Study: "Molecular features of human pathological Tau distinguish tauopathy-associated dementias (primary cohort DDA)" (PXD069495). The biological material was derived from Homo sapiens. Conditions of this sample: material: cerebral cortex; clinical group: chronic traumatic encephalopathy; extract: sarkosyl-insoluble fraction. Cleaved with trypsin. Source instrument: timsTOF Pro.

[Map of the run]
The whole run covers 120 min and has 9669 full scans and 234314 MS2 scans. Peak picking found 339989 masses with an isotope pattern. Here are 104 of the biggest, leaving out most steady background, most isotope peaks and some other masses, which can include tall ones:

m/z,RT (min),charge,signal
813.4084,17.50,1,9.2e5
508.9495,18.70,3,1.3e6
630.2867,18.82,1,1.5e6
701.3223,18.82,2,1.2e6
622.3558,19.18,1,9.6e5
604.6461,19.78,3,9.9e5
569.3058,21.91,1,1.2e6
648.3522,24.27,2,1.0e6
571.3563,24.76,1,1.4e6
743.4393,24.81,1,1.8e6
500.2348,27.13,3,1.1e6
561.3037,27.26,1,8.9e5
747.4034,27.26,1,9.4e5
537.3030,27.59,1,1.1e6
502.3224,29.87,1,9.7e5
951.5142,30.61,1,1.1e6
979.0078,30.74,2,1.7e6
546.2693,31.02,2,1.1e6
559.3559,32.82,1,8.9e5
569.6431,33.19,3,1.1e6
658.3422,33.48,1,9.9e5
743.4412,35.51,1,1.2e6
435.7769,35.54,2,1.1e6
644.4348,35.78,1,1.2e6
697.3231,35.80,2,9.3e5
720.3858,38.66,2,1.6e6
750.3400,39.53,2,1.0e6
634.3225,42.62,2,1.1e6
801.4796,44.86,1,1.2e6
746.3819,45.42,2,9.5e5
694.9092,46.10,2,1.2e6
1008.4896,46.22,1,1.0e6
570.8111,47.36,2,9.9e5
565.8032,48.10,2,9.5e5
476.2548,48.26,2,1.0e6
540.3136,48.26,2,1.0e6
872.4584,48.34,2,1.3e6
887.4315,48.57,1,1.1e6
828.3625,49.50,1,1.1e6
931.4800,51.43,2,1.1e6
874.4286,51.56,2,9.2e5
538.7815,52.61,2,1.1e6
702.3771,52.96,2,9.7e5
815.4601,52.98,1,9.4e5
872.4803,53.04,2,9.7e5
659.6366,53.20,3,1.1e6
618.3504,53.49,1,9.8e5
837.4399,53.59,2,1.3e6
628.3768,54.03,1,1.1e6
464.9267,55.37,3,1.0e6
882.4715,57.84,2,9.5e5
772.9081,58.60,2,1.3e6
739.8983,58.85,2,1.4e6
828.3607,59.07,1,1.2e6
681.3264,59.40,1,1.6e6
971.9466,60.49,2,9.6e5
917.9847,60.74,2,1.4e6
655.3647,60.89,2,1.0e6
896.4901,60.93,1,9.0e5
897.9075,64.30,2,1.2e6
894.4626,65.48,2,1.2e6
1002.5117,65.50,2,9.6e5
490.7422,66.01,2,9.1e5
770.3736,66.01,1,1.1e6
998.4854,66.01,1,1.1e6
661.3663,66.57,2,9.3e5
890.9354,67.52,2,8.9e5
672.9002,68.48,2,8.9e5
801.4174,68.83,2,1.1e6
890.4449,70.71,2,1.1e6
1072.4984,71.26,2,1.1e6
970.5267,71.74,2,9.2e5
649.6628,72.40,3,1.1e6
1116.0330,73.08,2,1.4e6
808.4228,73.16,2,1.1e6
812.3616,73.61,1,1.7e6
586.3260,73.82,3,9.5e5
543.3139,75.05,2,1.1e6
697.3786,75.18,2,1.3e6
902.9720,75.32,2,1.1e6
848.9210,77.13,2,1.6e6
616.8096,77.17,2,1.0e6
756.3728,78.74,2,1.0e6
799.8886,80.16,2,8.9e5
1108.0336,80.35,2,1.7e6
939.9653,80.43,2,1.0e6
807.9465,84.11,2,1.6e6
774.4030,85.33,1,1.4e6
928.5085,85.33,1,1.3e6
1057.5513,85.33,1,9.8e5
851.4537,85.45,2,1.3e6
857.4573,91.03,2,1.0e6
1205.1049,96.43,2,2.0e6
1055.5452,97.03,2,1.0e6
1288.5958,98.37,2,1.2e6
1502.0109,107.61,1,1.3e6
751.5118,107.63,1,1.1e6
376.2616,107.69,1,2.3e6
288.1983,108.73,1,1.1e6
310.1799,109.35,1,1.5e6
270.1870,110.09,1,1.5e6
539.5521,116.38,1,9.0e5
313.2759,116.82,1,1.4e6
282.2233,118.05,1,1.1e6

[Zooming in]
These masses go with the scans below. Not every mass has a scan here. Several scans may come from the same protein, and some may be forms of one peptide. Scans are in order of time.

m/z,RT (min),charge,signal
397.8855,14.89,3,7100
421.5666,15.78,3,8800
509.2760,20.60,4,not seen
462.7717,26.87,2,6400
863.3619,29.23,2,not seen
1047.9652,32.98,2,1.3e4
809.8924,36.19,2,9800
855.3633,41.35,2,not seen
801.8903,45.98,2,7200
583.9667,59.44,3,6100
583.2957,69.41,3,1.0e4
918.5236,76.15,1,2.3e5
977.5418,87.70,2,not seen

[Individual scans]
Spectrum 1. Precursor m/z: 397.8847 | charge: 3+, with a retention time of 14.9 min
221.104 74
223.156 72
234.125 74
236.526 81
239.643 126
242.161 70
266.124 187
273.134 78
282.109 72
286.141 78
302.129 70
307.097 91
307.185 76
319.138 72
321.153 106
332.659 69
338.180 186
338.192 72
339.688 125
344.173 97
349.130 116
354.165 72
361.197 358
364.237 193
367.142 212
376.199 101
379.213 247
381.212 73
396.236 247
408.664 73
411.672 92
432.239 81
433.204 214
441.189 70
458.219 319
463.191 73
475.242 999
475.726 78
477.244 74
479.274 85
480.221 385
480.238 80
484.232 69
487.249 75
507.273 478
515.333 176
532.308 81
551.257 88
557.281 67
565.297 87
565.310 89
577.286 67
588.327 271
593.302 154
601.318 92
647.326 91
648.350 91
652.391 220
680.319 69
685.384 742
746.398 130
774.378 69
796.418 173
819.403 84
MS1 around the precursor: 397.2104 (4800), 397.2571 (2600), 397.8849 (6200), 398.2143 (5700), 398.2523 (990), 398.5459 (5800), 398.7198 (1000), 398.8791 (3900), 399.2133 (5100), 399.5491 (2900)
Fragment matches:
- 338.180: y2+
- 475.242: y3+
- 588.327: y4+
- 685.384: y5+
- 266.124: b2+
- 379.213: b3+
- 507.273: b4+
- 321.153: y2-NH3+
- 458.219: y3-NH3+
- 796.418: y6-NH3+
- 361.197: b3-H2O+
- 479.274: a4+
First choice: HQLQPIHYR
Chance of being right: 0.99
From: MAP kinase-activating death domain protein (MADD, Q8WXG6)

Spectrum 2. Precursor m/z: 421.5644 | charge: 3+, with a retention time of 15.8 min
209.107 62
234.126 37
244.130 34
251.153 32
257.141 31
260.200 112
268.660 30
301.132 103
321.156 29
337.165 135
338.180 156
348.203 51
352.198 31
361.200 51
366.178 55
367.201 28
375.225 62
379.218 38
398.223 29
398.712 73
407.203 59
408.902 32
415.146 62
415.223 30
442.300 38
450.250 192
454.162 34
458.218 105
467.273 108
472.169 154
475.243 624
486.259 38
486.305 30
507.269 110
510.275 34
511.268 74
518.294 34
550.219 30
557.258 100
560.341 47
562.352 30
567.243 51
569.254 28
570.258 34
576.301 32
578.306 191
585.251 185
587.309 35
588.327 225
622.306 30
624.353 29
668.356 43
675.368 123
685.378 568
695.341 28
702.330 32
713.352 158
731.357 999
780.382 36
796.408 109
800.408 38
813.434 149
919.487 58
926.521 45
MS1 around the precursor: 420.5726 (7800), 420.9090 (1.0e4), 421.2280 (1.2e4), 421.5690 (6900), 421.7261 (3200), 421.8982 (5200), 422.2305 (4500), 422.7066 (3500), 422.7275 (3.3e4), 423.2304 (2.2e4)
Against scan 1, this peptide measures about 71.04 Da heavier. The peaks in common include scan 1's y2+, y3+, y4+ and y5+. Shifted by that mass: that scan's b2+ to 337.165 (b3+ here), b3+ to 450.250 (b4+ here), b4+ to 578.306 (b5+ here).
Fragment matches:
- 338.180: y2+
- 475.243: y3+
- 588.327: y4+
- 685.378: y5+
- 813.434: y6+
- 926.521: y7+
- 352.198: y8+++
- 209.107: b2+
- 337.165: b3+
- 450.250: b4+
- 578.306: b5+
- 675.368: b6+
- 321.156: y2-NH3+
- 458.218: y3-NH3+
- 668.356: y5-NH3+
- 796.408: y6-NH3+
- 398.712: y6-NH3++
- 251.153: int IH
- 301.132: int HY
- 348.203: int PIH
- 507.269: int HQLQ
- 511.268: int PIHY
First choice: AHQLQPIHYR
Chance of being right: 0.99
From: MAP kinase-activating death domain protein (MADD, Q8WXG6)

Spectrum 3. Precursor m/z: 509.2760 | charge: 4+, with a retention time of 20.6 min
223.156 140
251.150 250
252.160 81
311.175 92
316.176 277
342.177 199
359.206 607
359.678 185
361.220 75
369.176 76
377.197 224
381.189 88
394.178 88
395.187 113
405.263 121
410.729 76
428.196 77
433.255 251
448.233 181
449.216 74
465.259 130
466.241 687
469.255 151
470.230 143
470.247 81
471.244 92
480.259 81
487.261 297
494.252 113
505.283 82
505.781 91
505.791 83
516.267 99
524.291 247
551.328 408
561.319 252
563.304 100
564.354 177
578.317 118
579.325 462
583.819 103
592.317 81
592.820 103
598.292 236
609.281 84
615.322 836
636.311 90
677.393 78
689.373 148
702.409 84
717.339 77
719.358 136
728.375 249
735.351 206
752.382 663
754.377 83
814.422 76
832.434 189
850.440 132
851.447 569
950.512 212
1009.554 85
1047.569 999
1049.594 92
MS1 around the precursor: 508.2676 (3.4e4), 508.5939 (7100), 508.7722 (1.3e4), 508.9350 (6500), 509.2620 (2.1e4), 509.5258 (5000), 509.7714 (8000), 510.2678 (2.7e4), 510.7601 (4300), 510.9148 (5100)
Fragment matches:
- 359.206: y3+
- 487.261: y4+
- 615.322: y5+
- 752.382: y6+
- 851.447: y7+
- 950.512: y8+
- 1047.569: y9+
- 524.291: y9++
- 592.820: y10++
- 728.375: y13++
- 251.150: b2+
- 466.241: b4+
- 579.325: b5+
- 850.440: b8+
- 494.252: b9++
- 592.317: b11++
- 342.177: y3-NH3+
- 469.255: y4-H2O+
- 470.230: y4-NH3+
- 598.292: y5-NH3+
- 735.351: y6-NH3+
- 583.819: y10-H2O++
- 448.233: b4-H2O+
- 449.216: b4-NH3+
- 561.319: b5-H2O+
- 832.434: b8-H2O+
- 223.156: a2+
- 551.328: a5+
- 433.255: int HPVV
- 689.373: int PVVHQQ
First choice: HLTNLPSSHPVVHQQPSR
Chance of being right: 0.99
From: APC membrane recruitment protein 2 (AMER2, Q8N7J2)

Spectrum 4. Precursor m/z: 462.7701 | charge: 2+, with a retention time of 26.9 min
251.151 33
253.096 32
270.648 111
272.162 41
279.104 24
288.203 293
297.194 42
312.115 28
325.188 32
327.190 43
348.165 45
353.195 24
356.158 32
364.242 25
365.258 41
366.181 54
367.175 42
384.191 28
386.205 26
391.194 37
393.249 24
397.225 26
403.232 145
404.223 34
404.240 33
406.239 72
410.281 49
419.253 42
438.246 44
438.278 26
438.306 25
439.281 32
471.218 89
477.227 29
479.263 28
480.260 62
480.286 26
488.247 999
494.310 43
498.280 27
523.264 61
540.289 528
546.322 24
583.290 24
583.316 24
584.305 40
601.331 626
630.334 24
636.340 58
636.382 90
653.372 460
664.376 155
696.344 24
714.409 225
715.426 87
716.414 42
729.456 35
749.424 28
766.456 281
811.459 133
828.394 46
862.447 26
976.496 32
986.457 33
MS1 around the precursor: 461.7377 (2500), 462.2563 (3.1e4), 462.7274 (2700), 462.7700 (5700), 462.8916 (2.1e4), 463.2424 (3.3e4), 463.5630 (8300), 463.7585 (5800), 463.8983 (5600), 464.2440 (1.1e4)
Fragment matches:
- 288.203: y2+
- 403.232: y3+
- 540.289: y4+
- 270.648: y4++
- 653.372: y5+
- 327.190: y5++
- 766.456: y6+
- 419.253: y7++
- 272.162: b3+
- 386.205: y3-NH3+
- 523.264: y4-NH3+
- 636.340: y5-NH3+
- 749.424: y6-NH3+
- 479.263: int LLHD
First choice: SALLHDLR
Chance of being right: 0.99
From: MAP kinase-activating death domain protein (MADD, Q8WXG6)

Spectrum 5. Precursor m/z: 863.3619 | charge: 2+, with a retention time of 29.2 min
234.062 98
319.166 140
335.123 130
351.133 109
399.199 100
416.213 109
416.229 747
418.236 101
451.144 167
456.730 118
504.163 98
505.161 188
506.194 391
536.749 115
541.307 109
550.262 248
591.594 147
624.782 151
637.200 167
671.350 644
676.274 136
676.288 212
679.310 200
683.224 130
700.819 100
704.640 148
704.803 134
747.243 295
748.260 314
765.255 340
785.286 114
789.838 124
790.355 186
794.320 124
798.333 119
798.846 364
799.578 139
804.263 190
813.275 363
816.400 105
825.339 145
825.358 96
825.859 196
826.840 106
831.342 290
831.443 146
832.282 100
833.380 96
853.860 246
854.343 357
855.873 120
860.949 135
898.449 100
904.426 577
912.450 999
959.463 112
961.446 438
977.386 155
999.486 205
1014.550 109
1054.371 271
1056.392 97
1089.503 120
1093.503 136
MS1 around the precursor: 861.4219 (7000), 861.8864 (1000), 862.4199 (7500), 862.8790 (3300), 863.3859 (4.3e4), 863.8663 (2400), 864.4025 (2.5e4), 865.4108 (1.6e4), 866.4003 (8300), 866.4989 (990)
Fragment matches:
- 550.262: y4+
- 679.310: y5+
- 904.426: y7+
- 961.446: y8+
- 1089.503: y9+
- 676.288: y11++
- 704.803: y12++
- 637.200: b6+
- 765.255: b7+
- 536.749: y9-NH3++
- 504.163: b5-H2O+
- 747.243: b7-H2O+
- 804.263: b8-H2O+
- 854.343: p-H2O++
First choice: EGMGM[Oxidation]DQGPQEM[Oxidation]IDR
Chance of being right: 0.90
From: MAP kinase-activating death domain protein (MADD, Q8WXG6)

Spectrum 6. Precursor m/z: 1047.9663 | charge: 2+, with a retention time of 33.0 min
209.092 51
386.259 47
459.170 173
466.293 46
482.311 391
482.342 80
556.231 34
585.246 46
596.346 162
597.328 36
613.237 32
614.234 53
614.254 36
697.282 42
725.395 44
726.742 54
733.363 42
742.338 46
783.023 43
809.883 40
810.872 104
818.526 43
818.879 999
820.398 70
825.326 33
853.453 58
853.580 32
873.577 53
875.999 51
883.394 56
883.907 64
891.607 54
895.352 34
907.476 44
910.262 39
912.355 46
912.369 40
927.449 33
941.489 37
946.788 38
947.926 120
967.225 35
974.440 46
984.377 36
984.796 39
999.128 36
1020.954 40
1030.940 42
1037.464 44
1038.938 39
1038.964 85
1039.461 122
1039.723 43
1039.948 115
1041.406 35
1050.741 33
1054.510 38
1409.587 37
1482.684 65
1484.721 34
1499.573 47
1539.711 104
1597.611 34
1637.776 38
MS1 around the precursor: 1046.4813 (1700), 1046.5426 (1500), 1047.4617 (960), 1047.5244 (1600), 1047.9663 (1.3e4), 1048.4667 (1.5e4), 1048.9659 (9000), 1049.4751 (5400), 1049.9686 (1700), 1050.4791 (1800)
Fragment matches:
- 482.311: y4+
- 596.346: y5+
- 725.395: y6+
- 853.453: y7+
- 1054.510: y9+
- 1482.684: y13+
- 1539.711: y14+
- 818.879: y15++
- 883.394: y16++
- 947.926: y17++
- 459.170: b4+
- 556.231: b5+
- 613.237: b6+
- 825.326: b8+
- 912.355: b9+
- 1041.406: b10+
- 1499.573: b14+
- 809.883: y15-H2O++
- 974.440: y18-H2O++
- 1038.964: p-H2O++
- 1039.461: p-NH3++
First choice: EAEEPGPDSENSQENPPLR
Chance of being right: 0.99
From: MAP kinase-activating death domain protein (MADD, Q8WXG6)

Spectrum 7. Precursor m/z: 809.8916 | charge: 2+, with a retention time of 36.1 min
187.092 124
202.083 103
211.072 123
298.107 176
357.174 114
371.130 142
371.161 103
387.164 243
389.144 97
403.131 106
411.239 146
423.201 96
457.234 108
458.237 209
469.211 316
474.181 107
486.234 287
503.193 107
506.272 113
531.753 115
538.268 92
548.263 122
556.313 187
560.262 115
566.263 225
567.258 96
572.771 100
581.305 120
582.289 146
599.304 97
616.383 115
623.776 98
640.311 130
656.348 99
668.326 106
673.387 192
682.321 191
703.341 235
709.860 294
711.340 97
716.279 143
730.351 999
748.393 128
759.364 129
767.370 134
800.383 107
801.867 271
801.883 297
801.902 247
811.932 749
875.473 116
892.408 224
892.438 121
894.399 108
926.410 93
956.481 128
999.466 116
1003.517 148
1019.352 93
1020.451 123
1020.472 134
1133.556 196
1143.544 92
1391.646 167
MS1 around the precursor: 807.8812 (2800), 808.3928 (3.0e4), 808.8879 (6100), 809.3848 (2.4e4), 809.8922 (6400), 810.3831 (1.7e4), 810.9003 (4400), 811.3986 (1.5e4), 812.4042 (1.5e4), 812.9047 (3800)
Fragment matches:
- 560.262: y4+
- 892.408: y7+
- 1020.472: y8+
- 1133.556: y9+
- 202.083: b2+
- 387.164: b4+
- 486.234: b5+
- 581.305: b6-H2O+
- 582.289: b6-NH3+
- 767.370: b8-NH3+
- 458.237: a5+
First choice: NSANVLQGFQM[Oxidation]HTR
Chance of being right: 0.90
From: MAP kinase-activating death domain protein (MADD, Q8WXG6)

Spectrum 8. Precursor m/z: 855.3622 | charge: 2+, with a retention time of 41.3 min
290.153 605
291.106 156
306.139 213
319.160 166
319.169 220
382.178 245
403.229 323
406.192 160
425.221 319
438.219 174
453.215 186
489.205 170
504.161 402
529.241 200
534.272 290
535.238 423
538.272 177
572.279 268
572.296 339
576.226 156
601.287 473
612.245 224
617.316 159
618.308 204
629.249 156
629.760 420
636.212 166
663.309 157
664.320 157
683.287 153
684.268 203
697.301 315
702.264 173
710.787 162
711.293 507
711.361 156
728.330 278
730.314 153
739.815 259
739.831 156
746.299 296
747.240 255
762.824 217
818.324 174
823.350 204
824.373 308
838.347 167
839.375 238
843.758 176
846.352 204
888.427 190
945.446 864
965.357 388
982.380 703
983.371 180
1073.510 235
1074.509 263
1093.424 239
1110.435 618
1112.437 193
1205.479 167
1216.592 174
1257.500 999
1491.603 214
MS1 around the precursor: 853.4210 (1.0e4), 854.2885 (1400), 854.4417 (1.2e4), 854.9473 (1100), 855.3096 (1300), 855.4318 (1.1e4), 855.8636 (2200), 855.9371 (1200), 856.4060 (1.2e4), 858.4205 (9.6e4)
Relative to scan 5, this peptide measures about 16.00 Da lighter. Moved by the same mass: that scan's y4+ to 534.272, y5+ to 663.309, y7+ to 888.427, y8+ to 945.446, y9+ to 1073.510.
Fragment matches:
- 403.229: y3+
- 534.272: y4+
- 663.309: y5+
- 888.427: y7+
- 945.446: y8+
- 1073.510: y9+
- 504.161: b5-H2O+
- 747.240: b7-H2O+
- 1112.437: b11-CH4SO+
- 823.350: p-CH4SO++
- 846.352: p-H2O++
- 1074.509: y9+ isotope
First choice: EGMGM[Oxidation]DQGPQEMIDR
Chance of being right: 0.80
Also possible: EGM[Oxidation]GMDQGPQEMIDR, probability 0.10
The site of the modification is ambiguous.
From: MAP kinase-activating death domain protein (MADD, Q8WXG6)

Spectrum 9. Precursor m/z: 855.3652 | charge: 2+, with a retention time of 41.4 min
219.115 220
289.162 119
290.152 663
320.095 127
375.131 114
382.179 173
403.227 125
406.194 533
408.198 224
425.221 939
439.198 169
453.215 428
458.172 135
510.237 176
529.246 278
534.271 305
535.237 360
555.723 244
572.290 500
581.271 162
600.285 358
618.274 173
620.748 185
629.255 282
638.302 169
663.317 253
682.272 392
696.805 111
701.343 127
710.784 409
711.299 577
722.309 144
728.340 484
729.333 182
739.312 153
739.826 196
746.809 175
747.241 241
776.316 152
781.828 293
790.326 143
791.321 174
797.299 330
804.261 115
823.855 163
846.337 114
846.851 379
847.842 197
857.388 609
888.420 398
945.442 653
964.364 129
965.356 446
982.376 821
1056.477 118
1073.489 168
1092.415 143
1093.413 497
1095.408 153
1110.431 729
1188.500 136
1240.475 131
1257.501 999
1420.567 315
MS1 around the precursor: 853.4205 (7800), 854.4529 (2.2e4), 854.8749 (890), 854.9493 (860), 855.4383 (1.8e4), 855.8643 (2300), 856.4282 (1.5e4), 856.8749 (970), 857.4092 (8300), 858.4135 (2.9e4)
Relative to scan 5, the neutral mass is about 15.99 Da lighter. Moved by the same mass: that scan's y4+ to 534.271, y5+ to 663.317, y7+ to 888.420, y8+ to 945.442, y9+ to 1073.489.
Fragment matches:
- 403.227: y3+
- 534.271: y4+
- 663.317: y5+
- 888.420: y7+
- 945.442: y8+
- 1073.489: y9+
- 696.805: y12++
- 375.131: b4+
- 1420.567: b13+
- 1056.477: y9-NH3+
- 781.828: y14-H2O++
- 458.172: b5-CH4SO+
- 747.241: b7-H2O+
- 804.261: b8-H2O+
- 846.337: p-H2O++
- 846.851: p-NH3++
First choice: EGMGM[Oxidation]DQGPQEMIDR
Chance of being right: 0.90
From: MAP kinase-activating death domain protein (MADD, Q8WXG6)

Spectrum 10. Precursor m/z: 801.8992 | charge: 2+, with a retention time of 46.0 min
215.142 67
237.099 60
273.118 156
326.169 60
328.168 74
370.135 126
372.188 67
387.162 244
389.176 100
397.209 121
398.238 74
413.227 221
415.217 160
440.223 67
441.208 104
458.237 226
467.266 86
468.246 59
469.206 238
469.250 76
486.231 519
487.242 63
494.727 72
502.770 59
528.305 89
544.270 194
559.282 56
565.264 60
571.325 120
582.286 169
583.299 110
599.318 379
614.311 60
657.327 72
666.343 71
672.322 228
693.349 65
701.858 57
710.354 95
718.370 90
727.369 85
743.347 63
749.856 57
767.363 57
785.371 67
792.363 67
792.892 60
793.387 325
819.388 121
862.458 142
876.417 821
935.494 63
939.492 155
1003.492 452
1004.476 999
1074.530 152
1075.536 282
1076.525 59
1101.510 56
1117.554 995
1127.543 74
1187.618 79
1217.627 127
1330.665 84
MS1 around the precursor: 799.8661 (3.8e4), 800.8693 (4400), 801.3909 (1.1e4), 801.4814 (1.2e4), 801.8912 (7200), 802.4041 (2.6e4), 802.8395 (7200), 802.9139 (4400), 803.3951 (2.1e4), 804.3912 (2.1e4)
Against scan 7, the neutral mass is about 15.98 Da lighter. The peaks in common include that scan's b4+ and b5+. Shifted by that mass: that scan's y4+ to 544.270, y7+ to 876.417, y8+ to 1004.476, y9+ to 1117.554.
Fragment matches:
- 413.227: y3+
- 544.270: y4+
- 672.322: y5+
- 819.388: y6+
- 876.417: y7+
- 1004.476: y8+
- 1117.554: y9+
- 559.282: y9++
- 1330.665: y11+
- 273.118: b3+
- 387.162: b4+
- 486.231: b5+
- 599.318: b6+
- 727.369: b7+
- 657.327: y11-NH3++
- 370.135: b4-NH3+
- 469.206: b5-NH3+
- 582.286: b6-NH3+
- 710.354: b7-NH3+
- 767.363: b8-NH3+
- 458.237: a5+
- 792.892: p-H2O++
- 793.387: p-NH3++
- 372.188: int SANV
- 398.238: int ANVL
First choice: NSANVLQGFQMHTR
Chance of being right: 0.99
From: MAP kinase-activating death domain protein (MADD, Q8WXG6)

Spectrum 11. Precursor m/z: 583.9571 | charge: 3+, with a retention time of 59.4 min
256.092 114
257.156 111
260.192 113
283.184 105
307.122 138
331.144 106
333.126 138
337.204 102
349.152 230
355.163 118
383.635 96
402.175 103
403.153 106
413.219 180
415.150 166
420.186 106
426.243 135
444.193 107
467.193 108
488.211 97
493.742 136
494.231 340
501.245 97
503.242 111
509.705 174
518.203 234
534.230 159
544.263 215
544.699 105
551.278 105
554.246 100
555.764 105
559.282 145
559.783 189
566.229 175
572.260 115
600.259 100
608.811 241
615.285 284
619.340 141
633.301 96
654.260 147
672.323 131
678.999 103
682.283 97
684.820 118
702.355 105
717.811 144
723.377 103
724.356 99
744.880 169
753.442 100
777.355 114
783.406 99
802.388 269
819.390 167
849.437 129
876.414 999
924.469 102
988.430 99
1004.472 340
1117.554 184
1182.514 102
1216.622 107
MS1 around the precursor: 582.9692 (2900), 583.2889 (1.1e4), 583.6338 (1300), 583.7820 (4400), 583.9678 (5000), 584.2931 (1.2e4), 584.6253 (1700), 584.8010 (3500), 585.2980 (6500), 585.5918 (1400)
Compared with scan 10, the neutral mass is about 147.07 Da heavier. The peaks in common include that scan's y3+, y4+, y5+, y6+, y7+, y8+, y9+ and y9++. Shifted by that mass: scan 10's b3+ to 420.186 (b4+ here), b4+ to 534.230 (b5+ here), b5+ to 633.301 (b6+ here).
Fragment matches:
- 413.219: y3+
- 544.263: y4+
- 672.323: y5+
- 819.390: y6+
- 876.414: y7+
- 1004.472: y8+
- 1117.554: y9+
- 559.282: y9++
- 1216.622: y10+
- 608.811: y10++
- 744.880: y13++
- 349.152: b3+
- 420.186: b4+
- 534.230: b5+
- 633.301: b6+
- 493.742: y8-H2O++
- 494.231: y8-NH3++
- 331.144: b3-H2O+
- 402.175: b4-H2O+
- 403.153: b4-NH3+
- 615.285: b6-H2O+
- 559.783: y9++ isotope
First choice: FNSANVLQGFQMHTR
Chance of being right: 0.99
From: MAP kinase-activating death domain protein (MADD, Q8WXG6)

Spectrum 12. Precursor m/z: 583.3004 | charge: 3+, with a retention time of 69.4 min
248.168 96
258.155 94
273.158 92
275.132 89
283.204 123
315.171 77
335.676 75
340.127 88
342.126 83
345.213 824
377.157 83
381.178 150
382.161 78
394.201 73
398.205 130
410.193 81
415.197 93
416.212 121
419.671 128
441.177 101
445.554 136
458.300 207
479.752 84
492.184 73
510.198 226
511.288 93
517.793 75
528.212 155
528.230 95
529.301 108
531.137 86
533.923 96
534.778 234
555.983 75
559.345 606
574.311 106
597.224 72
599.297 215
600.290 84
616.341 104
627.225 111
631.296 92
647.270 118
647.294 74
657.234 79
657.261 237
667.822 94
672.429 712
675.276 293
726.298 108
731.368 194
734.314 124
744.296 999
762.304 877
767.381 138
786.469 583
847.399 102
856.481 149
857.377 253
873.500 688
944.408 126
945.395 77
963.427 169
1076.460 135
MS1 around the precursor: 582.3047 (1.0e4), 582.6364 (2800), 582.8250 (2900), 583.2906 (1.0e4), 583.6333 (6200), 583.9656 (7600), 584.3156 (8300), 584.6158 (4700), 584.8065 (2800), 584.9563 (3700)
Fragment matches:
- 345.213: y3+
- 458.300: y4+
- 559.345: y5+
- 672.429: y6+
- 786.469: y7+
- 873.500: y8+
- 340.127: b3+
- 441.177: b4+
- 528.212: b5+
- 675.276: b6+
- 762.304: b7+
- 1076.460: b10+
- 856.481: y8-NH3+
- 510.198: b5-H2O+
- 657.261: b6-H2O+
- 744.296: b7-H2O+
- 857.377: b8-H2O+
- 944.408: b9-H2O+
- 945.395: b9-NH3+
- 734.314: a7+
- 416.212: int SNLT
First choice: N[Deamidated]HSTSFSLSNLTLPTK
Chance of being right: 0.98
From: MAP kinase-activating death domain protein (MADD, Q8WXG6)

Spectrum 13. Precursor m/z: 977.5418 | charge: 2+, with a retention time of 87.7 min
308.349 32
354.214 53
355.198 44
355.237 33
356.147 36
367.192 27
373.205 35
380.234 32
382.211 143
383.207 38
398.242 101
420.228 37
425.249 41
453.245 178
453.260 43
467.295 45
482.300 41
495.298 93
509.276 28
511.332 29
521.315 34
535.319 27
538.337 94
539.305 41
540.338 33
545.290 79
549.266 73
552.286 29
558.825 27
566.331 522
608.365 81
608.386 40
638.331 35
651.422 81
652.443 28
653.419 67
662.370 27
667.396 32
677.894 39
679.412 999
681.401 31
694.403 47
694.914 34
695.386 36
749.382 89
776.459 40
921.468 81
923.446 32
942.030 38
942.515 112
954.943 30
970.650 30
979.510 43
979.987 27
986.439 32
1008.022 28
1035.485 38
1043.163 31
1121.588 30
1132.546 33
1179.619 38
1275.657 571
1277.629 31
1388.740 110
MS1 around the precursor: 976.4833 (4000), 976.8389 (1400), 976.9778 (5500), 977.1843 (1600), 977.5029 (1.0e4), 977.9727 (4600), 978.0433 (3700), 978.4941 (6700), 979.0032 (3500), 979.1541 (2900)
Fragment matches:
- 420.228: y3+
- 549.266: y4+
- 749.382: y6+
- 921.468: y8+
- 1121.588: y10+
- 1275.657: y12+
- 638.331: y12++
- 1388.740: y13+
- 942.030: y19++
- 453.245: b6+
- 566.331: b7+
- 679.412: b8+
- 776.459: b9+
- 552.286: y10-H2O++
- 425.249: a6+
- 355.198: int LPGS
- 373.205: int SLTA
First choice: APGGGLILPGSLTASLEC[Propionamide]VK
Chance of being right: 0.99
From: APC membrane recruitment protein 2 (AMER2, Q8N7J2)

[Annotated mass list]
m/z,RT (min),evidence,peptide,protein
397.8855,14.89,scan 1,HQLQPIHYR,MADD
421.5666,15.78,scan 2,AHQLQPIHYR,MADD
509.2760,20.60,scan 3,HLTNLPSSHPVVHQQPSR,AMER2
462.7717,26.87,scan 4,SALLHDLR,MADD
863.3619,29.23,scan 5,EGMGM[Oxidation]DQGPQEM[Oxidation]IDR,MADD
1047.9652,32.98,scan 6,EAEEPGPDSENSQENPPLR,MADD
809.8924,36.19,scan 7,NSANVLQGFQM[Oxidation]HTR,MADD
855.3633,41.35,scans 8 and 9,EGMGM[Oxidation]DQGPQEMIDR,MADD
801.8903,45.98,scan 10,NSANVLQGFQMHTR,MADD
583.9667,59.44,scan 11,FNSANVLQGFQMHTR,MADD
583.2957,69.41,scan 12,N[Deamidated]HSTSFSLSNLTLPTK,MADD
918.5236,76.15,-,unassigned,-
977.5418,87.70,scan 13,APGGGLILPGSLTASLEC[Propionamide]VK,AMER2

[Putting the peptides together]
- Scans 1, 2, 4, 5, 6, 7, 8, 9, 10, 11 and 12: 8 peptides of MAP kinase-activating death domain protein (MADD, Q8WXG6). These scans cover residues 238-245, 497-511, 584-593, 681-699, 856-871 and 1337-1351 of its 1647 residues.
- Scans 3 and 13: 2 peptides of APC membrane recruitment protein 2 (AMER2, Q8N7J2). These scans cover residues 219-238 and 614-631 of its 671 residues.